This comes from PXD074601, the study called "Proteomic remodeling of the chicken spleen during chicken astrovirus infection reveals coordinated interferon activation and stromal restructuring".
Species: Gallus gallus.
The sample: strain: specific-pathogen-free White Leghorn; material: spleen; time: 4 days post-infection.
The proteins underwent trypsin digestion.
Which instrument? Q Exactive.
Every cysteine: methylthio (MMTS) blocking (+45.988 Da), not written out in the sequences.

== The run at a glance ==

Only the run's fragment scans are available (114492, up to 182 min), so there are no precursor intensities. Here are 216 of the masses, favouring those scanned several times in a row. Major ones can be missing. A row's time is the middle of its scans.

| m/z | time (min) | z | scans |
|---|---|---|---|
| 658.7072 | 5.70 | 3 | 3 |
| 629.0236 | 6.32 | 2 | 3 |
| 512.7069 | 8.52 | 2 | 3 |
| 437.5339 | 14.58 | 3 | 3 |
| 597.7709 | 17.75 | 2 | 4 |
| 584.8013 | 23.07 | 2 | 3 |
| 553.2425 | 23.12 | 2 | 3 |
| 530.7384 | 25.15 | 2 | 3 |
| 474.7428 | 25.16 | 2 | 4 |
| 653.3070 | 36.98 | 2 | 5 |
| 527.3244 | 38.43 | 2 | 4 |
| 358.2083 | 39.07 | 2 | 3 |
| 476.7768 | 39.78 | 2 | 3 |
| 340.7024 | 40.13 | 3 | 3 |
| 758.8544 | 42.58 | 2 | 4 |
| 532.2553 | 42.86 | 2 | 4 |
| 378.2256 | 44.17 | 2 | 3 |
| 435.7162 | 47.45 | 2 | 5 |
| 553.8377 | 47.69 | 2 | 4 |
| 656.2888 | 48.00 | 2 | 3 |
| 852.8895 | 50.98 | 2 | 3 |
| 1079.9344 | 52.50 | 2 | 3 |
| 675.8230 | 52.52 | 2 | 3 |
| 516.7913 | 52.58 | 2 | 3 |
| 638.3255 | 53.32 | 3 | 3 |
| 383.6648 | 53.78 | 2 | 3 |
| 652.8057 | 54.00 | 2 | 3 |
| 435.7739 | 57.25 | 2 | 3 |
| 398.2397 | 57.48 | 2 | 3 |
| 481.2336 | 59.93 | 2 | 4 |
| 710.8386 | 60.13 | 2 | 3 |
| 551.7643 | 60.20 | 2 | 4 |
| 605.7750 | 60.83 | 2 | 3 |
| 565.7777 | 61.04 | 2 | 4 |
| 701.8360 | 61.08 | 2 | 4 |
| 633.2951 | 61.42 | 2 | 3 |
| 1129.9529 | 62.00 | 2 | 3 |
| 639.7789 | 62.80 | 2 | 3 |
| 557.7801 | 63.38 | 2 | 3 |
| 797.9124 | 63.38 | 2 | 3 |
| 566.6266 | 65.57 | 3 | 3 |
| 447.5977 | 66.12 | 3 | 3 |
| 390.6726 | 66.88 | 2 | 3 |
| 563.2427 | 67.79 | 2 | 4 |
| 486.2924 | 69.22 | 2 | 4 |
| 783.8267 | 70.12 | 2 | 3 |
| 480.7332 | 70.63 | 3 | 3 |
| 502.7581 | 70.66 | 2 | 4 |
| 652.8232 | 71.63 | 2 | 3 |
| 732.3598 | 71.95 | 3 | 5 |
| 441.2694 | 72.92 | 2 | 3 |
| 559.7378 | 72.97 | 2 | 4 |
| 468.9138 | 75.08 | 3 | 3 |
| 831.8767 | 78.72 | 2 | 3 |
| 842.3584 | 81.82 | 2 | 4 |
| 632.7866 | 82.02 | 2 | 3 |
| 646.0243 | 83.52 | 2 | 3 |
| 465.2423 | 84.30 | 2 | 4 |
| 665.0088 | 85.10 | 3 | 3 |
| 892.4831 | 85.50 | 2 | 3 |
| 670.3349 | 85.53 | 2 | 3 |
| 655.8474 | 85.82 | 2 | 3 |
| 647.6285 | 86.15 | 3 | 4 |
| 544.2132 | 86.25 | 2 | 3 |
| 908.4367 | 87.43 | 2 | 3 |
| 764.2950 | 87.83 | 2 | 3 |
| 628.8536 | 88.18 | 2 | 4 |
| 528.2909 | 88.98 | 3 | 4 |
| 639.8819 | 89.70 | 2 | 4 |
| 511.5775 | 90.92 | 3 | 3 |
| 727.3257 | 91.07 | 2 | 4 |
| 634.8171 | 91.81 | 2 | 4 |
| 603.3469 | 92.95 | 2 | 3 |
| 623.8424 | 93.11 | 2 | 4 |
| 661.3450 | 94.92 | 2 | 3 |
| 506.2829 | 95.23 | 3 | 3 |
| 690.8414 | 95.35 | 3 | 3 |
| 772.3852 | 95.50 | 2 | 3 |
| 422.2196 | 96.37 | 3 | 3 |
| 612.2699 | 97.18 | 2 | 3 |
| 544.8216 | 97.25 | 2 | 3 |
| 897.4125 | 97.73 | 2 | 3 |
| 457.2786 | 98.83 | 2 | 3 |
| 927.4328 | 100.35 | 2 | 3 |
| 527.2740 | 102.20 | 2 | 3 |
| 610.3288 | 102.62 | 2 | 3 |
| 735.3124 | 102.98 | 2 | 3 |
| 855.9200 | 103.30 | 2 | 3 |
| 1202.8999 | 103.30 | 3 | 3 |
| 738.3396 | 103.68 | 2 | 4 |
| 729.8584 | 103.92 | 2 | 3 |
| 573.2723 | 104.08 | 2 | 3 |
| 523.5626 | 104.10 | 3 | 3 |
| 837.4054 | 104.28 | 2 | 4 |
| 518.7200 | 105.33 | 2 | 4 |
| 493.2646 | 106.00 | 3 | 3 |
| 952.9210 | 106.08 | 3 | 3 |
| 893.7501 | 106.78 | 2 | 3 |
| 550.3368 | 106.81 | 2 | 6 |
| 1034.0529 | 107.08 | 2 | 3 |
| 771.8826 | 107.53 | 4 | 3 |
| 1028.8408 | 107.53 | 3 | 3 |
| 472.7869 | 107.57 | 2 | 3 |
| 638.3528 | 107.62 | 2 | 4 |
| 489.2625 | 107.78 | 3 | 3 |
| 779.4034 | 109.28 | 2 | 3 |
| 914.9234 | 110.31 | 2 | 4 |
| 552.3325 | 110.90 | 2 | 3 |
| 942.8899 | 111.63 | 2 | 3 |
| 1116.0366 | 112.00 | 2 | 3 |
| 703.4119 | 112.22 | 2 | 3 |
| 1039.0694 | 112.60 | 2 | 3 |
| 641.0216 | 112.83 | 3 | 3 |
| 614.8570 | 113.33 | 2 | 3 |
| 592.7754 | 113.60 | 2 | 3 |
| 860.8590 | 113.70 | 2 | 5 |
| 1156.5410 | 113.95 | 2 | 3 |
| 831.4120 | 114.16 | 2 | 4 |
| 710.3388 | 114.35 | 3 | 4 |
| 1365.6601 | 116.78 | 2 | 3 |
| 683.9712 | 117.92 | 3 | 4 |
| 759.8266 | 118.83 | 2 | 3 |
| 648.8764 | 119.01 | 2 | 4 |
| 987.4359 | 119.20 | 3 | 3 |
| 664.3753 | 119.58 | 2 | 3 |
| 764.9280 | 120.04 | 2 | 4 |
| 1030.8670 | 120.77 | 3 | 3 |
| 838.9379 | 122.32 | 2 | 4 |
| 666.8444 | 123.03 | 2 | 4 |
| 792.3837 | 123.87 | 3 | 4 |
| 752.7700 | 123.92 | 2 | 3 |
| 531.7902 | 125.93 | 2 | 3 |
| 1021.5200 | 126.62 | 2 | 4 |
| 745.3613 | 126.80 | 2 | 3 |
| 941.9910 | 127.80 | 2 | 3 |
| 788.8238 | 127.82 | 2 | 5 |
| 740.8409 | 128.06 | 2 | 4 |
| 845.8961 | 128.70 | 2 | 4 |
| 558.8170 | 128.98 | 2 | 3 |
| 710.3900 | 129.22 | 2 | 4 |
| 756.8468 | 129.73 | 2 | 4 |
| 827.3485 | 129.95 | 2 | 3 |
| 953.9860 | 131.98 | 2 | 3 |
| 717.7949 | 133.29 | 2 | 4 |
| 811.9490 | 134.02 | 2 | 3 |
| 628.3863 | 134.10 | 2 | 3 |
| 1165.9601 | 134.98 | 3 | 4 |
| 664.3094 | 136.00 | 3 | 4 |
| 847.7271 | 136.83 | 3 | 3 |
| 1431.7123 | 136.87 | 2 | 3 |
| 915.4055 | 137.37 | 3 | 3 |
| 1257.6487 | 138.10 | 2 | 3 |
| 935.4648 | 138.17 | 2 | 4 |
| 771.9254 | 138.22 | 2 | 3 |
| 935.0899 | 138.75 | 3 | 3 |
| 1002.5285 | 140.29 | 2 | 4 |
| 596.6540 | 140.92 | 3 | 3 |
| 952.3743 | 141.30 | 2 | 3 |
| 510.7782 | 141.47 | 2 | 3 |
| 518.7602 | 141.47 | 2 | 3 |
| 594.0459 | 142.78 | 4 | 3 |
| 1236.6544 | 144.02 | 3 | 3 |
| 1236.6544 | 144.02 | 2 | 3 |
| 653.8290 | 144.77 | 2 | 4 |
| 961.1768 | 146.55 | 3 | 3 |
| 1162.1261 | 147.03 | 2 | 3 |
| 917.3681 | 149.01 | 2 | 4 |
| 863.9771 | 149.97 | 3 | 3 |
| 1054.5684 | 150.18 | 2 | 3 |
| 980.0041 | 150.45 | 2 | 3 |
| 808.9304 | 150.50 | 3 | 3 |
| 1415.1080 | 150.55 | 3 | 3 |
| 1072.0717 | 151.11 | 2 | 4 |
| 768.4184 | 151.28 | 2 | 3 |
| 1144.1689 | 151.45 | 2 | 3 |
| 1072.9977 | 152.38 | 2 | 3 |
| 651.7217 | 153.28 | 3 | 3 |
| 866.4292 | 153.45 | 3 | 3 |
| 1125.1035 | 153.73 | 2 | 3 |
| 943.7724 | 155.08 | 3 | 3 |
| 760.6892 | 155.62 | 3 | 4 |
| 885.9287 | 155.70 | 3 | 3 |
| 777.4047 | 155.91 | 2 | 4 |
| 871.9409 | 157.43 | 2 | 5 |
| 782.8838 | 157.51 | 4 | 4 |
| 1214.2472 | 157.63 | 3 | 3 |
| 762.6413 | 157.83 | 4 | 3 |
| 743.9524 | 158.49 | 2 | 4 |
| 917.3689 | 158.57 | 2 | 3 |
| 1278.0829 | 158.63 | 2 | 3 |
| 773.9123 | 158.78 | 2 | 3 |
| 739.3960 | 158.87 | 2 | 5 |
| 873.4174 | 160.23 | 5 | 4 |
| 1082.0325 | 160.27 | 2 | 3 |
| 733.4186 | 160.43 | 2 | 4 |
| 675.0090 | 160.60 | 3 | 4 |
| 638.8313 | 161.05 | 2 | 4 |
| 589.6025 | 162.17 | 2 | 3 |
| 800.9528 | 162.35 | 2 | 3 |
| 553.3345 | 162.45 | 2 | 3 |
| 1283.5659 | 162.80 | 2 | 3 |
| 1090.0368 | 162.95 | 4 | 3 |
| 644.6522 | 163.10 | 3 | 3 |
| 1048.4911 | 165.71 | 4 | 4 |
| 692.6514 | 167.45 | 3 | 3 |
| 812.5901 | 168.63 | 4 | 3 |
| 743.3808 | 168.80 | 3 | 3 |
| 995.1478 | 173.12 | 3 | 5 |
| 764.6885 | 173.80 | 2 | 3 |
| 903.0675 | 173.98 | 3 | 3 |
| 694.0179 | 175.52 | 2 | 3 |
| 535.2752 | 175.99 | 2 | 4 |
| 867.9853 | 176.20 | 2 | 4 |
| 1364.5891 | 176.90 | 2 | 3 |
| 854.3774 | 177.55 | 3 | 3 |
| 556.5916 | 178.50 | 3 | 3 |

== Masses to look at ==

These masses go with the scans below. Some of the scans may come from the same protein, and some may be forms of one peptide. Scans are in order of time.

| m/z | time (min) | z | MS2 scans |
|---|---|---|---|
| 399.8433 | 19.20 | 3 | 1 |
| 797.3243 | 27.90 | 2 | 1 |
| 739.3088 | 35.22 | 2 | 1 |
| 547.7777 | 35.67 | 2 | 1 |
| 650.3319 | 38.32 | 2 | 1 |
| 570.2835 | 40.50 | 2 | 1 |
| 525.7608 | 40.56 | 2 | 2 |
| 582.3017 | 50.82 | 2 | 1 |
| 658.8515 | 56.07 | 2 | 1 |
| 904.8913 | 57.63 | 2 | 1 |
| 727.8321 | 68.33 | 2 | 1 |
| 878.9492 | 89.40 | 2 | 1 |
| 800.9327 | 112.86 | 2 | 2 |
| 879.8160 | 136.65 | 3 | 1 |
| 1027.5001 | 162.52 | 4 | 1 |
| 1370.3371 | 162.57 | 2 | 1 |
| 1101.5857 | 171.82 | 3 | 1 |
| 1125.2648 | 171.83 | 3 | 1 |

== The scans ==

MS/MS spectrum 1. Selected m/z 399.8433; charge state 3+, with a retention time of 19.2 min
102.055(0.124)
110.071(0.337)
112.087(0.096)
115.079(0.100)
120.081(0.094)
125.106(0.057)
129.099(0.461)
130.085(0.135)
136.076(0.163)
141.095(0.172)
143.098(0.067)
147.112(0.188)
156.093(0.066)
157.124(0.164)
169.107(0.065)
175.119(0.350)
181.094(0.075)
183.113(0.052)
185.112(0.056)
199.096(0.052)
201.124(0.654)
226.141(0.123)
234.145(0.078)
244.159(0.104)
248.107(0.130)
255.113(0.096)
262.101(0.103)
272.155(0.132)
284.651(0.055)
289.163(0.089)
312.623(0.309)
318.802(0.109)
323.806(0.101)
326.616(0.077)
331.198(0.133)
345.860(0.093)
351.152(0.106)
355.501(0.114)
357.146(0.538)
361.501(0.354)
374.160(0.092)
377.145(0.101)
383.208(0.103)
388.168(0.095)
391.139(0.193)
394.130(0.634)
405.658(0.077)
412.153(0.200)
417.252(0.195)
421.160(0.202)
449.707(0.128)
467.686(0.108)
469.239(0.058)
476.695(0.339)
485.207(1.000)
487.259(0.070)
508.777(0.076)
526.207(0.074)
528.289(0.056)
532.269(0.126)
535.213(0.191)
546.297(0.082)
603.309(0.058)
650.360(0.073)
Sequence: HHCDLEELR (confidence 40%)
Source protein: SKI/DACH domain containing 1 (SKIDA1, A0A8V0XXR9), if the peptide is right
Fragment assignments:
- y1, 175.119
- y3, 417.252
- y4, 546.297
- b5++, 326.616
- b6++, 391.139
- imm. E, 102.055
- imm. H, 110.071
- imm. R-NH3, 112.087

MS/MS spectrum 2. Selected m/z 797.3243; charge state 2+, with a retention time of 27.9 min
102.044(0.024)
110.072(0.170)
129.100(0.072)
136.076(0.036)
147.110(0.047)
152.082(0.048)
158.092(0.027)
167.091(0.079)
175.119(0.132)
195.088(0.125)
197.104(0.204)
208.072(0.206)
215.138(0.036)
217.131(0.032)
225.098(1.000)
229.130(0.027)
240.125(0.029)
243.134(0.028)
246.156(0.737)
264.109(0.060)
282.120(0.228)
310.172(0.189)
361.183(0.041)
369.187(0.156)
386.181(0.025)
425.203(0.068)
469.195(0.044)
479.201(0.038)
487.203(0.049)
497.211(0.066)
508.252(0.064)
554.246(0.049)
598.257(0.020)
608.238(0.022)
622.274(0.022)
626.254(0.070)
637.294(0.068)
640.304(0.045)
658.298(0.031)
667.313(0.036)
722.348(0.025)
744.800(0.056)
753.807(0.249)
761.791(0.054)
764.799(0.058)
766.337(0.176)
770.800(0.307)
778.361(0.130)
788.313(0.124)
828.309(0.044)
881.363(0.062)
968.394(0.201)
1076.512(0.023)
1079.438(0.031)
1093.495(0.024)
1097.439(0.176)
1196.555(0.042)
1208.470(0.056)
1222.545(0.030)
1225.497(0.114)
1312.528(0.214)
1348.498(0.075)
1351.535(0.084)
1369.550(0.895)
Sequence: SHGSQESDEEFDAR (confidence 99%)
Source protein: Cytochrome c oxidase subunit 5A, mitochondrial (COX5A, A0A8V0ZU95)
Fragment assignments:
- y1, 175.119
- y2, 246.156
- y3, 361.183
- y4, 508.252
- y5, 637.294
- y6, 766.337
- y7, 881.363
- y8, 968.394
- y9, 1097.439
- y10, 1225.497
- y11, 1312.528
- y12, 1369.550
- y13++, 753.807
- b2, 225.098
- b3, 282.120
- b5, 497.211
- b6, 626.254
- b8, 828.309
- b12, 1348.498
- y1-NH3, 158.092
- y2-NH3, 229.130
- y10-NH3, 1208.470
- y12-H2O, 1351.535
- y13-H2O++, 744.800
- b3-H2O, 264.109
- b5-H2O, 479.201
- b6-H2O, 608.238
- a2, 197.104
- a6, 598.257
- parent-H2O++, 788.313
- internal-HG-CO, 167.091
- internal-HG, 195.088
- imm. H, 110.072

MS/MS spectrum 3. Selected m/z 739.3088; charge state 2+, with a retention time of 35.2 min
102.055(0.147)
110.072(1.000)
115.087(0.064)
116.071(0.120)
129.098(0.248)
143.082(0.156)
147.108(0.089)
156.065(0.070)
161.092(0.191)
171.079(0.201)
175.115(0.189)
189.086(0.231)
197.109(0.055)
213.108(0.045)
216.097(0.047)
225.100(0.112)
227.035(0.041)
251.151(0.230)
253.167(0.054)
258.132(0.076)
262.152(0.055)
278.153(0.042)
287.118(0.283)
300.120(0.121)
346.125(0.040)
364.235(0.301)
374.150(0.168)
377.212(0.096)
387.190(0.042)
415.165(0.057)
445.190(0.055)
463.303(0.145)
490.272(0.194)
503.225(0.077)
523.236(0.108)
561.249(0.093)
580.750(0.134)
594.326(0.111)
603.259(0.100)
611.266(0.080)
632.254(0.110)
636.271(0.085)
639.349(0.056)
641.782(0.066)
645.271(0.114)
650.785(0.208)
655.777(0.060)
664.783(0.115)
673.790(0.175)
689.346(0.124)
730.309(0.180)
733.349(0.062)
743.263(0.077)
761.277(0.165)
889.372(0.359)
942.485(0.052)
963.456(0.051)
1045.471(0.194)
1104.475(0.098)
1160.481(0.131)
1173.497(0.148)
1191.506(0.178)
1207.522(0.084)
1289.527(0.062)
Sequence: STEDGVKEEESHM (confidence 99%)
Source protein: Monocarboxylate transporter 1 (A0A8V0ZSH6)
Fragment assignments:
- y2, 287.118
- y3, 374.150
- y6, 761.277
- y7, 889.372
- y7++, 445.190
- y9, 1045.471
- y9++, 523.236
- y10, 1160.481
- y10++, 580.750
- y11, 1289.527
- y11++, 645.271
- b2, 189.086
- b10, 1104.475
- b11, 1191.506
- b12++, 664.783
- y6-H2O, 743.263
- y11-H2O++, 636.271
- b2-H2O, 171.079
- b3-H2O, 300.120
- b11-H2O, 1173.497
- b12-H2O++, 655.777
- a2, 161.092
- parent-H2O++, 730.309
- internal-SH, 225.100
- internal-TED, 346.125
- internal-KEE, 387.190
- imm. E, 102.055
- imm. H, 110.072

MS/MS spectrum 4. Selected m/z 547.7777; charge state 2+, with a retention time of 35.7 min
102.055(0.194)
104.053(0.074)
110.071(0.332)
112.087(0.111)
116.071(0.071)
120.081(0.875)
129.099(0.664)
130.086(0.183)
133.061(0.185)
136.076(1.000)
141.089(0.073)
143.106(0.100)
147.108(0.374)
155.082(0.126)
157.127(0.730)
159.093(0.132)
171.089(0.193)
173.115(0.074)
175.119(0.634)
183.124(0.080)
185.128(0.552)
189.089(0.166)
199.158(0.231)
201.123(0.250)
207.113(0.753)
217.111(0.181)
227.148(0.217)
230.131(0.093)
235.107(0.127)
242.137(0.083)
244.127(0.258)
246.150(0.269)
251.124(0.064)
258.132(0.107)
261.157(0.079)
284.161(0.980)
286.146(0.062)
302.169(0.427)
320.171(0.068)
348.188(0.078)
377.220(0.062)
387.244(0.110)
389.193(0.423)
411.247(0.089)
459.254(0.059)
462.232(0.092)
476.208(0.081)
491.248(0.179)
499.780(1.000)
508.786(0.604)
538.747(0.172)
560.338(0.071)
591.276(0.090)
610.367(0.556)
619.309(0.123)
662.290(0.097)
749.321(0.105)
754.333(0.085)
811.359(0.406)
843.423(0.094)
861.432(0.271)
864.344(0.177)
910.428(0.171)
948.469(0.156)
Sequence: ALVGYENSNK (confidence 99%)
Source protein: Sorting nexin (SNX5, F1P337)
Fragment assignments:
- y2, 261.157
- y3, 348.188
- y4, 462.232
- y5, 591.276
- y6, 754.333
- y7, 811.359
- y8, 910.428
- b2, 185.128
- y1-NH3, 130.086
- y2-NH3, 244.127
- imm. E, 102.055
- imm. Y, 136.076

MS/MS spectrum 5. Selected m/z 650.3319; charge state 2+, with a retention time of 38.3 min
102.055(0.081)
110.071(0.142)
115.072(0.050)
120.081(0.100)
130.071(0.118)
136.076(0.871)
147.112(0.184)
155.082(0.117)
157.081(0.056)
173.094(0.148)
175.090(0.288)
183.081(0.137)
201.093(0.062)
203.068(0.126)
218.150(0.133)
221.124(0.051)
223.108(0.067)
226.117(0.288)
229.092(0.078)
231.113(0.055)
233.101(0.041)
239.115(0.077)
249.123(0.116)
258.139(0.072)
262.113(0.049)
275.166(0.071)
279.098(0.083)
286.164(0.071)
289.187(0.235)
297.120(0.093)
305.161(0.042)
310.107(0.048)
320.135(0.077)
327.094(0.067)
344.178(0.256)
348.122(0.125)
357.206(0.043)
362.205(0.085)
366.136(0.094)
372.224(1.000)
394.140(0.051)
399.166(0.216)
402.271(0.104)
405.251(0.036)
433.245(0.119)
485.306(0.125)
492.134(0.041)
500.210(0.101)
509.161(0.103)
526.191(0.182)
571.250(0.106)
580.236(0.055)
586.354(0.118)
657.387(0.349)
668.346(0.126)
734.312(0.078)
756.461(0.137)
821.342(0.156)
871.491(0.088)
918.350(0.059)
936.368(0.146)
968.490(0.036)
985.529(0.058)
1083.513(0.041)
Sequence: EANNDVATLPQK (confidence 99%)
Source protein: Monocarboxylate transporter 1 (A0A8V0ZSH6)
Fragment assignments:
- y1, 147.112
- y2, 275.166
- y3, 372.224
- y4, 485.306
- y5, 586.354
- y6, 657.387
- y7, 756.461
- y8, 871.491
- y9, 985.529
- y9-NH3, 968.490
- b3-H2O, 297.120
- b5-H2O, 526.191
- a1, 102.055
- a2, 173.094

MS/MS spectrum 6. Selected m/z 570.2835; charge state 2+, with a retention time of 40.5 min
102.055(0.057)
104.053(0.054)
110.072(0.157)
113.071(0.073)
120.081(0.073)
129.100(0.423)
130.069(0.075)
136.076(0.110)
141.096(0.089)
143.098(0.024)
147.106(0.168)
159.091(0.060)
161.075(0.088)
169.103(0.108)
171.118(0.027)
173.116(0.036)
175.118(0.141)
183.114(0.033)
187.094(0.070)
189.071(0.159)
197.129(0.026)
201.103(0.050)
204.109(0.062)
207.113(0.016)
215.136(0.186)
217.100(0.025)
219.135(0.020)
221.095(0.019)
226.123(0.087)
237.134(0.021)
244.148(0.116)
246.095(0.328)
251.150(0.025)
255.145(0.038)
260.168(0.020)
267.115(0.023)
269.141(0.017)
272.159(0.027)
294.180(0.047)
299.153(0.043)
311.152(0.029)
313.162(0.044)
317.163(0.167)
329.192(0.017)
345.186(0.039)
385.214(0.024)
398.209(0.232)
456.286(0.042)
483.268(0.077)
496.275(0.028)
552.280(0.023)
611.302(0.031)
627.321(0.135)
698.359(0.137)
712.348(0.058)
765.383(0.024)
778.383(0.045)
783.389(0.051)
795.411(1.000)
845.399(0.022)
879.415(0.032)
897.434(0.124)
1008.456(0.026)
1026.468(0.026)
Sequence: LENATDTTFK (confidence 90%)
Source protein: Testis-expressed protein 10 homolog (TEX10, Q5ZM41)
Fragment assignments:
- y2, 294.180
- y4, 496.275
- y5, 611.302
- y6, 712.348
- y7, 783.389
- y8, 897.434
- y9, 1026.468
- y1-H2O, 129.100
- y7-H2O, 765.383
- y8-H2O, 879.415
- y9-H2O, 1008.456
- a2, 215.136
- imm. E, 102.055
- imm. F, 120.081

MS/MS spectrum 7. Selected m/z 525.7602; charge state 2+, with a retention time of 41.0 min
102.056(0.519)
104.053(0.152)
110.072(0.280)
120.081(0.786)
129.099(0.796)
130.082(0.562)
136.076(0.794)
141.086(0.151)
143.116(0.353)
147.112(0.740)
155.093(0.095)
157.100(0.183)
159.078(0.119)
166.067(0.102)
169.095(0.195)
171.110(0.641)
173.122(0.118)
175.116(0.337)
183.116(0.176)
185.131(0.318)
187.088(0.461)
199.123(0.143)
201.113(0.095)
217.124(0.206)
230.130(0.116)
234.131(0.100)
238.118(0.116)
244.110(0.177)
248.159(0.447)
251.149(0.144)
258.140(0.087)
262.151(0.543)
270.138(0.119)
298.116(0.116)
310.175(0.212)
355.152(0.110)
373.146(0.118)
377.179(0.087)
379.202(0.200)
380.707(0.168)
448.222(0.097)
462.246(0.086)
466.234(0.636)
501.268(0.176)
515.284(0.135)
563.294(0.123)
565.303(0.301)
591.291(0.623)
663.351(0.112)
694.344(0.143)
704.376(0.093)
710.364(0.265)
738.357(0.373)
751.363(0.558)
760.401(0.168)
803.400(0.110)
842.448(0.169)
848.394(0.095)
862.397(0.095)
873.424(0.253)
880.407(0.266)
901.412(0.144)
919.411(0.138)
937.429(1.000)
Sequence: LGEGEVSMTK (confidence 99%)
Source protein: Sorting nexin (SNX5, F1P337)
Fragment assignments:
- y1, 147.112
- y2, 248.159
- y3, 379.202
- y4, 466.234
- y5, 565.303
- y6, 694.344
- y7, 751.363
- y8, 880.407
- y9, 937.429
- b2, 171.110
- y4-H2O, 448.222
- y8-H2O, 862.397
- y9-H2O, 919.411
- a2, 143.116
- imm. E, 102.056
- imm. M, 104.053

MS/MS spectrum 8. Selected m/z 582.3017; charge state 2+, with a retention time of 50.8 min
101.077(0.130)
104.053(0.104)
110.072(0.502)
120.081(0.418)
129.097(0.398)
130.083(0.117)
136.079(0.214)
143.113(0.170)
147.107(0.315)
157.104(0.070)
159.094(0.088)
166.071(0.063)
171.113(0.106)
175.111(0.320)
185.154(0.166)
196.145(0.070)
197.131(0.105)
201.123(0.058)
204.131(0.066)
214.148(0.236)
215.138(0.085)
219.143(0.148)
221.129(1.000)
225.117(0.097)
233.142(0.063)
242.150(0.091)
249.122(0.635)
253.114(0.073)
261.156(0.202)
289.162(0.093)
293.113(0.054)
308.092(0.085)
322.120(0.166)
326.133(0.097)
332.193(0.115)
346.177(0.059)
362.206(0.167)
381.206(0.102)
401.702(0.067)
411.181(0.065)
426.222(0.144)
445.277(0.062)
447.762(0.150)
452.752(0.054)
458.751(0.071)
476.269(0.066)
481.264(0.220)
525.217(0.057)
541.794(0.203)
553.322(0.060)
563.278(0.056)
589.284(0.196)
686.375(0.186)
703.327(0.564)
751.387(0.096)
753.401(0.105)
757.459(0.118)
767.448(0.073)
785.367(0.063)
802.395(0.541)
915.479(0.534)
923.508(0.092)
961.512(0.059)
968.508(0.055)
Sequence: TFLVNYHNR (confidence 99%)
Source protein: Sorting nexin (SNX5, F1P337)
Fragment assignments:
- y2, 289.162
- y3, 426.222
- y4, 589.284
- y5, 703.327
- y6, 802.395
- y6++, 401.702
- y7, 915.479
- b2, 249.122
- b3, 362.206
- y6-NH3, 785.367
- a2, 221.129
- imm. H, 110.072
- imm. F, 120.081

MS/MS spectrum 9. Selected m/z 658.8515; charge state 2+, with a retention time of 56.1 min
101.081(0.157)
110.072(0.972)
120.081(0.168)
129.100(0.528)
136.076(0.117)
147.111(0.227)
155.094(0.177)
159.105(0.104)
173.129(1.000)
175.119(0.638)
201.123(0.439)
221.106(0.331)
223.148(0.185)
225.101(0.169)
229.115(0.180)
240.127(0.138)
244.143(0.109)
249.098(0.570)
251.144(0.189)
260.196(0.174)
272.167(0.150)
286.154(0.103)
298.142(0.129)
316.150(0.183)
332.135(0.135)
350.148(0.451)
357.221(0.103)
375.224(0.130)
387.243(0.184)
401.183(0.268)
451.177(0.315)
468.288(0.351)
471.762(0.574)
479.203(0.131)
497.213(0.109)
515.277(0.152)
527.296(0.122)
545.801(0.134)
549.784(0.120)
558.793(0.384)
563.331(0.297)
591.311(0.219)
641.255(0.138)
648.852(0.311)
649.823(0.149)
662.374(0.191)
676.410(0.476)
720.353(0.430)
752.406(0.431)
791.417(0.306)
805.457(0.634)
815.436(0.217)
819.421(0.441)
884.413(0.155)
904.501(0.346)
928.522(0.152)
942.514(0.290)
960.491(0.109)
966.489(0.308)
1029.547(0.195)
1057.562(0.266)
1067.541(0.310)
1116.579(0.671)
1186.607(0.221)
Sequence: TVSSHEIFLQR (confidence 99%)
Source protein: Sorting nexin (SNX5, F1P337)
Fragment assignments:
- y1, 175.119
- y4, 563.331
- y5, 676.410
- y6, 805.457
- y7, 942.514
- y7++, 471.762
- y8, 1029.547
- y8++, 515.277
- y9, 1116.579
- y9++, 558.793
- b2, 201.123
- y2-NH3, 286.154
- y9-H2O++, 549.784
- a2, 173.129
- imm. H, 110.072
- imm. F, 120.081

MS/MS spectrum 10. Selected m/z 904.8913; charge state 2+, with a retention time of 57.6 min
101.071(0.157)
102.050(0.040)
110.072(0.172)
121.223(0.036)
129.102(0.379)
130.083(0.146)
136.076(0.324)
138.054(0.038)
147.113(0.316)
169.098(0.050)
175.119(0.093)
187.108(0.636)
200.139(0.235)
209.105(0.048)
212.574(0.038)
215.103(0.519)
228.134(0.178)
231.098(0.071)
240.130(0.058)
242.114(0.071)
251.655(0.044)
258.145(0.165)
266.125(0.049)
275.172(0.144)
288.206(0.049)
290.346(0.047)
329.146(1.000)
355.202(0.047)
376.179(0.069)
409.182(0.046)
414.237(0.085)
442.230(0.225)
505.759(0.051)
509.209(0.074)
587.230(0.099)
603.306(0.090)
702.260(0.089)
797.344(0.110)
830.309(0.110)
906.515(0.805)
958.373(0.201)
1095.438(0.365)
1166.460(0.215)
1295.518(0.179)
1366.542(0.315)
Sequence: DVNLAEAHQQDCYQK via the M+1 peak (confidence 99%)
Source protein: Sorting nexin (SNX5, F1P337)
Fragment assignments:
- y1, 147.113
- y2, 275.172
- y4, 587.230
- y5, 702.260
- y6, 830.309
- y7, 958.373
- y8, 1095.438
- y10, 1295.518
- y11, 1366.542
- y13++, 797.344
- b2, 215.103
- b3, 329.146
- b4, 442.230
- y1-H2O, 129.102
- y2-NH3, 258.145
- a2, 187.108
- a4, 414.237
- internal-NL-CO, 200.139
- internal-AH, 209.105
- internal-NL, 228.134
- internal-HQ, 266.125
- internal-AEAH, 409.182
- internal-HQQD, 509.209
- imm. Q, 101.071
- imm. H, 110.072
- imm. Y, 136.076

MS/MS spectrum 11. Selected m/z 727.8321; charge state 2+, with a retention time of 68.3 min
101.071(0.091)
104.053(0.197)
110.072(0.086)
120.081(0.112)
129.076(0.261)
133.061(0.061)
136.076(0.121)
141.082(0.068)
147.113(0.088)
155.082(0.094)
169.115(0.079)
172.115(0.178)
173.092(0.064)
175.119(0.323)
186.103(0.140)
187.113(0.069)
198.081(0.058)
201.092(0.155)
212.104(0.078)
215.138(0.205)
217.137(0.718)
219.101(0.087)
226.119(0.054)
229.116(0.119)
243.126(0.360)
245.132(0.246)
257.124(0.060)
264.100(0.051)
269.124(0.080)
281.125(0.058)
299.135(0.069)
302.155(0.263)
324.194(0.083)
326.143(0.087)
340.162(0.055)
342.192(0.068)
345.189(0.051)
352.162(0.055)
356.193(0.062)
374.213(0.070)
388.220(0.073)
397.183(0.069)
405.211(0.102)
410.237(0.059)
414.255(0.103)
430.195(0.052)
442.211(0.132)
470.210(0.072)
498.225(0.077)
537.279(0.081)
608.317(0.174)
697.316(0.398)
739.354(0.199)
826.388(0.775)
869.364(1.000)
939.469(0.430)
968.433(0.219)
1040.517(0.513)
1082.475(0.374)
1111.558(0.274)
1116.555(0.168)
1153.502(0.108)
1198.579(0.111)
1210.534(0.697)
Sequence: MLGANVGDYETER (confidence 99%)
Source protein: Uncharacterized protein (A0A8V0ZGD1)
Fragment assignments:
- y1, 175.119
- y3, 405.211
- y5, 697.316
- y7, 869.364
- y8, 968.433
- y9, 1082.475
- y10, 1153.502
- y11, 1210.534
- b2, 245.132
- b3, 302.155
- b5-NH3, 470.210
- a2, 217.137
- internal-LGAN, 356.193
- imm. M, 104.053
- imm. Y, 136.076
Likely interfering peptide: AGAGSATLSMAYAGAR, 2+, precursor 727.86. Ions: b4 257.124, y4 374.213, y5 537.279, y6 608.317, y7 739.354, y8 826.388, y9 939.469, y10 1040.517, y11 1111.558

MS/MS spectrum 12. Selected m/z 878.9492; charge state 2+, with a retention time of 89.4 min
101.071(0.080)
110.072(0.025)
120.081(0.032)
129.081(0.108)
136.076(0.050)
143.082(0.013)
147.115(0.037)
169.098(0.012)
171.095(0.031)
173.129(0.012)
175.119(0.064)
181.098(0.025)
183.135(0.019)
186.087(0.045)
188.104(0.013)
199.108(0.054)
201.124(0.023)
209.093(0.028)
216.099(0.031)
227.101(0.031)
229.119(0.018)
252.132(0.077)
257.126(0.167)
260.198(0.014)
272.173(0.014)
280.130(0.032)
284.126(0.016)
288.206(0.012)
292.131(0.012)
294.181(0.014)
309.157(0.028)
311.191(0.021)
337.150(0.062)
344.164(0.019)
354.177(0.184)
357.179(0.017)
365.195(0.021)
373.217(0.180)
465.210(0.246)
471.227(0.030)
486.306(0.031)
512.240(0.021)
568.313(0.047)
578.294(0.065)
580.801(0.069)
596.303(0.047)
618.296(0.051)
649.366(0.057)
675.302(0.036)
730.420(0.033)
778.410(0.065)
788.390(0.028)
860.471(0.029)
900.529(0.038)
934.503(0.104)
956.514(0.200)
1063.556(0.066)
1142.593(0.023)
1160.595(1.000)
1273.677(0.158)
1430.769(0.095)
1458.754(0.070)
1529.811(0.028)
Sequence: EPAGQLPEGVEYIPTR via the M+1 peak (confidence 99%)
Source protein: Uncharacterized protein (A0A8V0ZGD1)
Fragment assignments:
- y1, 175.119
- y3, 373.217
- y4, 486.306
- y5, 649.366
- y6, 778.410
- y8, 934.503
- y9, 1063.556
- y10, 1160.595
- y10++, 580.801
- y11, 1273.677
- y13, 1458.754
- y14, 1529.811
- b2, 227.101
- b6, 596.303
- y10-H2O, 1142.593
- b2-H2O, 209.093
- b3-H2O, 280.130
- b4-H2O, 337.150
- b5-H2O, 465.210
- b6-H2O, 578.294
- a2, 199.108
- a6, 568.313
- internal-PA, 169.098
- internal-GQ, 186.087
- internal-VE-CO, 201.124
- internal-VE, 229.119
- internal-AGQ, 257.126
- internal-PEG, 284.126
- internal-PAGQ, 354.177
- internal-PEGVEY, 675.302
- imm. Q, 101.071
- imm. Y, 136.076

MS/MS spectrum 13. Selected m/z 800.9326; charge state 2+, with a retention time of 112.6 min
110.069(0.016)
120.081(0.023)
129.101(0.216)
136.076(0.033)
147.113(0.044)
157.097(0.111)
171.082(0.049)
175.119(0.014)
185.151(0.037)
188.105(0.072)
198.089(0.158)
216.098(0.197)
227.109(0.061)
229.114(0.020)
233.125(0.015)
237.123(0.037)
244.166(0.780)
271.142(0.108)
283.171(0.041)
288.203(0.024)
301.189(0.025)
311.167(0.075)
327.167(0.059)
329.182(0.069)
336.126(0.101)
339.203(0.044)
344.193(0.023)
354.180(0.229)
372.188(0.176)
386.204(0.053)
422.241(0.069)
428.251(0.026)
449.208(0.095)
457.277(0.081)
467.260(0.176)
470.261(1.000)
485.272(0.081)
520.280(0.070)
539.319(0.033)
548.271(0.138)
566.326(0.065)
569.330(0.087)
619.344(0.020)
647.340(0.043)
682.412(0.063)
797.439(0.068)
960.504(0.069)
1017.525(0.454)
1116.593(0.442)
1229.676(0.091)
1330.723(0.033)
Sequence: GVNTLVGYDLVPEPK (confidence 99%)
Source protein: Cytochrome c oxidase subunit 5A, mitochondrial (COX5A, A0A8V0ZU95)
Fragment assignments:
- y1, 147.113
- y2, 244.166
- y4, 470.261
- y5, 569.330
- y6, 682.412
- y7, 797.439
- y8, 960.504
- y9, 1017.525
- y10, 1116.593
- y11, 1229.676
- y12, 1330.723
- b2, 157.097
- b3, 271.142
- b4, 372.188
- b5, 485.272
- b4-H2O, 354.180
- b5-H2O, 467.260
- b6-H2O, 566.326
- a2, 129.101
- a4, 344.193
- a5, 457.277
- internal-NT-CO, 188.105
- internal-NT-H2O, 198.089
- internal-NT, 216.098
- internal-NTL, 329.182
- internal-VNTL, 428.251
- imm. Y, 136.076

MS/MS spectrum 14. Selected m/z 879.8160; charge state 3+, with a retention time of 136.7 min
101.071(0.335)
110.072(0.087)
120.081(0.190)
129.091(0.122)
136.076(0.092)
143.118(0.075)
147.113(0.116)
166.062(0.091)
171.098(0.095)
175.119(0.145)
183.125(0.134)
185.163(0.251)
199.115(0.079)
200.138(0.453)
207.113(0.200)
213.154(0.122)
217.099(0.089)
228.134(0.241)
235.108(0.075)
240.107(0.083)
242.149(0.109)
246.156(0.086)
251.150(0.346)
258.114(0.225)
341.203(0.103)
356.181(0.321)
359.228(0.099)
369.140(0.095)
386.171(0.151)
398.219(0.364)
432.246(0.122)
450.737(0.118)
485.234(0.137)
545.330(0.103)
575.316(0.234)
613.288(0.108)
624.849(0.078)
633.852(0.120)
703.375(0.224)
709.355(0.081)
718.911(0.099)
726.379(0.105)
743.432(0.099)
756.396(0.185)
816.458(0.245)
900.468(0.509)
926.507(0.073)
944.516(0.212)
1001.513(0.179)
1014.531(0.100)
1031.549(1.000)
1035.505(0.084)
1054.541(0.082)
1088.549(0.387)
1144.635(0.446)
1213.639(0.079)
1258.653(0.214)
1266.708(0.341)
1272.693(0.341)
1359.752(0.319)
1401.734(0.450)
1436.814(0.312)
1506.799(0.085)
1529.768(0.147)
Sequence: VIQELRPTLSELGISTPEELGLDK (confidence 90%)
Source protein: Cytochrome c oxidase subunit 5A, mitochondrial (COX5A, A0A8V0ZU95)
Fragment assignments:
- y1, 147.113
- y4, 432.246
- y5, 545.330
- y8, 900.468
- y8++, 450.737
- y9, 1001.513
- y10, 1088.549
- y12, 1258.653
- b11, 1266.708
- b11++, 633.852
- b13, 1436.814
- b13++, 718.911
- b11-H2O++, 624.849
- a2, 185.163
- imm. Q, 101.071

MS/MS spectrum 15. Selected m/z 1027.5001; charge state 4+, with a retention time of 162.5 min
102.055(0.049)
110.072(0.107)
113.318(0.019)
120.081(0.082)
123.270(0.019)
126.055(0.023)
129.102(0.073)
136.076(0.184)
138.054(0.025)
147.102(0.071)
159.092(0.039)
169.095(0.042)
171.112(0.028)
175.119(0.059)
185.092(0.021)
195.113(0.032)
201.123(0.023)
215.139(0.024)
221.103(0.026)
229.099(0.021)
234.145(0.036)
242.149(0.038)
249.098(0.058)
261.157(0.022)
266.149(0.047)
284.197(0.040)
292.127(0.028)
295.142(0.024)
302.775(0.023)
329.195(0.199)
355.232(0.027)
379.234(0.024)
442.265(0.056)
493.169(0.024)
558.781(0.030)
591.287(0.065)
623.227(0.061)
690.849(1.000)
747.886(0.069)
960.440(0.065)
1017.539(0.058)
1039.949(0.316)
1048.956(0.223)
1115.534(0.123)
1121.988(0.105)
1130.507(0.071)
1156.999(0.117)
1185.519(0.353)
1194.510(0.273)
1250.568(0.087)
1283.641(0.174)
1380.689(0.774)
Sequence: QHEDFVWLHDTLSETEEYAGLIIPPAPSKPDFDGPR (confidence 90%)
Source protein: Sorting nexin (SNX5, F1P337)
Fragment assignments:
- y1, 175.119
- y3, 329.195
- y5, 591.287
- y10, 1115.534
- y12, 1283.641
- y13, 1380.689
- y13++, 690.849
- b17++, 1048.956
- b18++, 1130.507
- b20++, 1194.510
- b2-NH3, 249.098
- b4-NH3, 493.169
- b17-H2O++, 1039.949
- b18-NH3++, 1121.988
- b19-H2O++, 1156.999
- b20-H2O++, 1185.519
- internal-PA, 169.095
- internal-GL, 171.112
- internal-PS, 185.092
- internal-PP, 195.113
- internal-LS, 201.123
- internal-TL, 215.139
- internal-AGL, 242.149
- internal-PPA, 266.149
- internal-GLI, 284.197
- internal-YAG, 292.127
- internal-AGLI, 355.232
- internal-IPPA, 379.234
- imm. E, 102.055
- imm. H, 110.072
- imm. F, 120.081
- imm. Y, 136.076
- imm. W, 159.092

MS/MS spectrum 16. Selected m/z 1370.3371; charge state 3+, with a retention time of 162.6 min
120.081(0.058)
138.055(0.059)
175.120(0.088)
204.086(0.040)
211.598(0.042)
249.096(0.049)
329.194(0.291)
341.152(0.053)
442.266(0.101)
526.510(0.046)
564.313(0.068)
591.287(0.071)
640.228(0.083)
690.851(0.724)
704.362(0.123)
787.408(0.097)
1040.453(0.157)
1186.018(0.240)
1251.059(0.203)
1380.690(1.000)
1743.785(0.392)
Sequence: QHEDFVWLHDTLSETEEYAGLIIPPAPSKPDFDGPR via the M+2 peak (confidence 60%)
Source protein: Sorting nexin (SNX5, F1P337), if the peptide is right
Fragment assignments:
- y1, 175.120
- y3, 329.194
- y5, 591.287
- y13, 1380.690
- y13++, 690.851
- b21++, 1251.059
- b2-NH3, 249.096
- b17-NH3++, 1040.453
- b20-NH3++, 1186.018
- imm. F, 120.081

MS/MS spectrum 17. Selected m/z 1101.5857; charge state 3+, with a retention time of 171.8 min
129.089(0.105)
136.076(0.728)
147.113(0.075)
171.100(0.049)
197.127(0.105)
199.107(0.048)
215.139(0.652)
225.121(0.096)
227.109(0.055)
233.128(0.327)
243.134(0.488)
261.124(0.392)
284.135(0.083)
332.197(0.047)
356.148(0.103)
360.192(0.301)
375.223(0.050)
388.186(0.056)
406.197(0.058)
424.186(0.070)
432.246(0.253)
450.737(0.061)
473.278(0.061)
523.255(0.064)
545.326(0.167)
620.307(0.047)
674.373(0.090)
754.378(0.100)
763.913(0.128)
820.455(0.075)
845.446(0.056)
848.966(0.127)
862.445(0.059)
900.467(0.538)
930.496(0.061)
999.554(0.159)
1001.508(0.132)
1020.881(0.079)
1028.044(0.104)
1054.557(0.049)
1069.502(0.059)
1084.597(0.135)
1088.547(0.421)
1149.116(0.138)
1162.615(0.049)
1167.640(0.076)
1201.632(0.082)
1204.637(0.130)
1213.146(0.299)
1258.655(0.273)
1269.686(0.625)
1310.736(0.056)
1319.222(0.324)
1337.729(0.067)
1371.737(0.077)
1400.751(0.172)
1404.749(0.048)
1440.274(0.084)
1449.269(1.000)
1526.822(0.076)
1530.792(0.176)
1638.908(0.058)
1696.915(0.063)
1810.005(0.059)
Against scan 14, this peptide measures about 665.31 Da heavier. Recurring here: that scan's y1, y4, y5, y8, y8++, y9, y10 and y12.
Sequence: EIYPYVIQELRPTLSELGISTPEELGLDK (confidence 99%)
Source protein: Cytochrome c oxidase subunit 5A, mitochondrial (COX5A, A0A8V0ZU95)
Fragment assignments:
- y1, 147.113
- y3, 375.223
- y4, 432.246
- y5, 545.326
- y6, 674.373
- y8, 900.467
- y8++, 450.737
- y9, 1001.508
- y10, 1088.547
- y11, 1201.632
- y12, 1258.655
- y13, 1371.737
- y19++, 1028.044
- y20++, 1084.597
- y21++, 1149.116
- y22++, 1213.146
- y23++, 1269.686
- y24++, 1319.222
- y25++, 1400.751
- y26++, 1449.269
- y27+++, 1020.881
- b2, 243.134
- b3, 406.197
- b11, 1404.749
- y22-NH3++, 1204.637
- y26-H2O++, 1440.274
- b2-H2O, 225.121
- b3-H2O, 388.186
- a2, 215.139
- internal-PT, 199.107
- internal-YP-CO, 233.128
- internal-YP, 261.124
- internal-PEE, 356.148
- internal-PYV, 360.192
- internal-YPY, 424.186
- internal-PYVI, 473.278
- internal-YPYV, 523.255
- imm. Y, 136.076

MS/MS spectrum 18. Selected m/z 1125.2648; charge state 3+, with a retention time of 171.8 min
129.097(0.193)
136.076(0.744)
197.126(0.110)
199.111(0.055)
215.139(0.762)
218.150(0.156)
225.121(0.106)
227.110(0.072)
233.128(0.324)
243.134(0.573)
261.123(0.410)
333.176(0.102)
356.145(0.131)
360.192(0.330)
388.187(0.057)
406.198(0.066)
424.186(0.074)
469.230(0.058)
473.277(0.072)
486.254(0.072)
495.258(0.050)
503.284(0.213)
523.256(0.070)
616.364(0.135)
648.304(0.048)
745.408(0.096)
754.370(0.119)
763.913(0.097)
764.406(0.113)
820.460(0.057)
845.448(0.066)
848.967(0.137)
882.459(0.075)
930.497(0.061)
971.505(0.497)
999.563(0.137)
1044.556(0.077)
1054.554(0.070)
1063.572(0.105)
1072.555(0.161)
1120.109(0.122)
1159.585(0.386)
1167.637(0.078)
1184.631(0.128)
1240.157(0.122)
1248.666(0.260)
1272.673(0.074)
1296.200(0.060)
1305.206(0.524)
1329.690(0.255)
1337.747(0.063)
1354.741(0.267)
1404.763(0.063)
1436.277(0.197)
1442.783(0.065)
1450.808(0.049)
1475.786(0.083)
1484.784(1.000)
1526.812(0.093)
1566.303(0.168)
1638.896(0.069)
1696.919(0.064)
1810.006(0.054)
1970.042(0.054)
Relative to scan 17, the neutral mass is about 71.04 Da heavier. Shared peaks include scan 17's b2, b3 and b11. Moved by the same mass: that scan's y1 to 218.150 (y2 here), y4 to 503.284 (y5 here), y5 to 616.364 (y6 here), y6 to 745.408 (y7 here), y8 to 971.505 (y9 here).
Sequence: EIYPYVIQELRPTLSELGISTPEELGLDKA (confidence 99%)
Source protein: Cytochrome c oxidase subunit 5A, mitochondrial (COX5A, A0A8V0ZU95)
Fragment assignments:
- y2, 218.150
- y3, 333.176
- y5, 503.284
- y6, 616.364
- y7, 745.408
- y9, 971.505
- y9++, 486.254
- y10, 1072.555
- y11, 1159.585
- y12, 1272.673
- y13, 1329.690
- y14, 1442.783
- y19, 1970.042
- y20++, 1063.572
- y21++, 1120.109
- y22++, 1184.631
- y24++, 1305.206
- y25++, 1354.741
- y27++, 1484.784
- y28++, 1566.303
- y28+++, 1044.556
- b2, 243.134
- b3, 406.198
- b10, 1248.666
- b11, 1404.763
- b25++, 1436.277
- y10-H2O, 1054.554
- y23-NH3++, 1240.157
- y24-H2O++, 1296.200
- y27-H2O++, 1475.786
- b2-H2O, 225.121
- b3-H2O, 388.187
- b5-H2O, 648.304
- a2, 215.139
- internal-YP-CO, 233.128
- internal-YP, 261.123
- internal-PEE, 356.145
- internal-PYV, 360.192
- internal-YPY, 424.186
- internal-PEEL, 469.230
- internal-PYVI, 473.277
- internal-YPYV, 523.256
- imm. Y, 136.076

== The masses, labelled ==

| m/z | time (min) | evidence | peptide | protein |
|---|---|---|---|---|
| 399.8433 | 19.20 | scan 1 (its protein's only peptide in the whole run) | HHCDLEELR (only a guess) | SKIDA1, if the peptide is right (rests on one peptide) |
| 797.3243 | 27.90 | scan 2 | SHGSQESDEEFDAR | COX5A |
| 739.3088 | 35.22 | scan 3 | STEDGVKEEESHM | Monocarboxylate transporter 1 (A0A8V0ZSH6) |
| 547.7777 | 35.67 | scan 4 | ALVGYENSNK | SNX5 |
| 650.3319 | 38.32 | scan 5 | EANNDVATLPQK | Monocarboxylate transporter 1 (A0A8V0ZSH6) |
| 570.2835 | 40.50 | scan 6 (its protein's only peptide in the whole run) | LENATDTTFK | TEX10 (rests on one peptide) |
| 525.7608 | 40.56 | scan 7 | LGEGEVSMTK | SNX5 |
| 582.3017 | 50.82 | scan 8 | TFLVNYHNR | SNX5 |
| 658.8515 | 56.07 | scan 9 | TVSSHEIFLQR | SNX5 |
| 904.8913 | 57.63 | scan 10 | DVNLAEAHQQDCYQK via the M+1 peak | SNX5 |
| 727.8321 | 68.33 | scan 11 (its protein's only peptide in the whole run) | MLGANVGDYETER | Uncharacterized protein (A0A8V0ZGD1) (rests on one peptide) |
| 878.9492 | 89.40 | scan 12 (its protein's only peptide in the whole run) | EPAGQLPEGVEYIPTR via the M+1 peak | Uncharacterized protein (A0A8V0ZGD1) (rests on one peptide) |
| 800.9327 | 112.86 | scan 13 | GVNTLVGYDLVPEPK | COX5A |
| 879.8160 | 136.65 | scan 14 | VIQELRPTLSELGISTPEELGLDK | COX5A |
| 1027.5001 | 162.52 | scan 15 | QHEDFVWLHDTLSETEEYAGLIIPPAPSKPDFDGPR | SNX5 |
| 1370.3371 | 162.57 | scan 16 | QHEDFVWLHDTLSETEEYAGLIIPPAPSKPDFDGPR via the M+2 peak (uncertain) | SNX5, if the peptide is right |
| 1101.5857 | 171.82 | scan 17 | EIYPYVIQELRPTLSELGISTPEELGLDK | COX5A |
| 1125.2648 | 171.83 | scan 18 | EIYPYVIQELRPTLSELGISTPEELGLDKA | COX5A |

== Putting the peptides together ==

- Scans 2, 13, 14, 17 and 18: 5 peptides of Cytochrome c oxidase subunit 5A, mitochondrial (COX5A, A0A8V0ZU95). These scans cover residues 27-40, 58-72 and 106-135 of its 135 residues.
- Scans 3 and 5: 2 peptides of Monocarboxylate transporter 1 (A0A8V0ZSH6). These scans cover residues 569-593 of its 593 residues.
- Scans 4, 7, 8, 9, 10 and 15: 6 peptides of Sorting nexin (SNX5, F1P337). These scans cover residues 62-97, 103-112, 133-143, 208-216, 309-318 and 329-343 of its 397 residues. Scan 16 may belong here too.
- Scans 11 and 12: 2 peptides of Uncharacterized protein (A0A8V0ZGD1). These scans cover residues 241-256 and 302-314 of its 319 residues.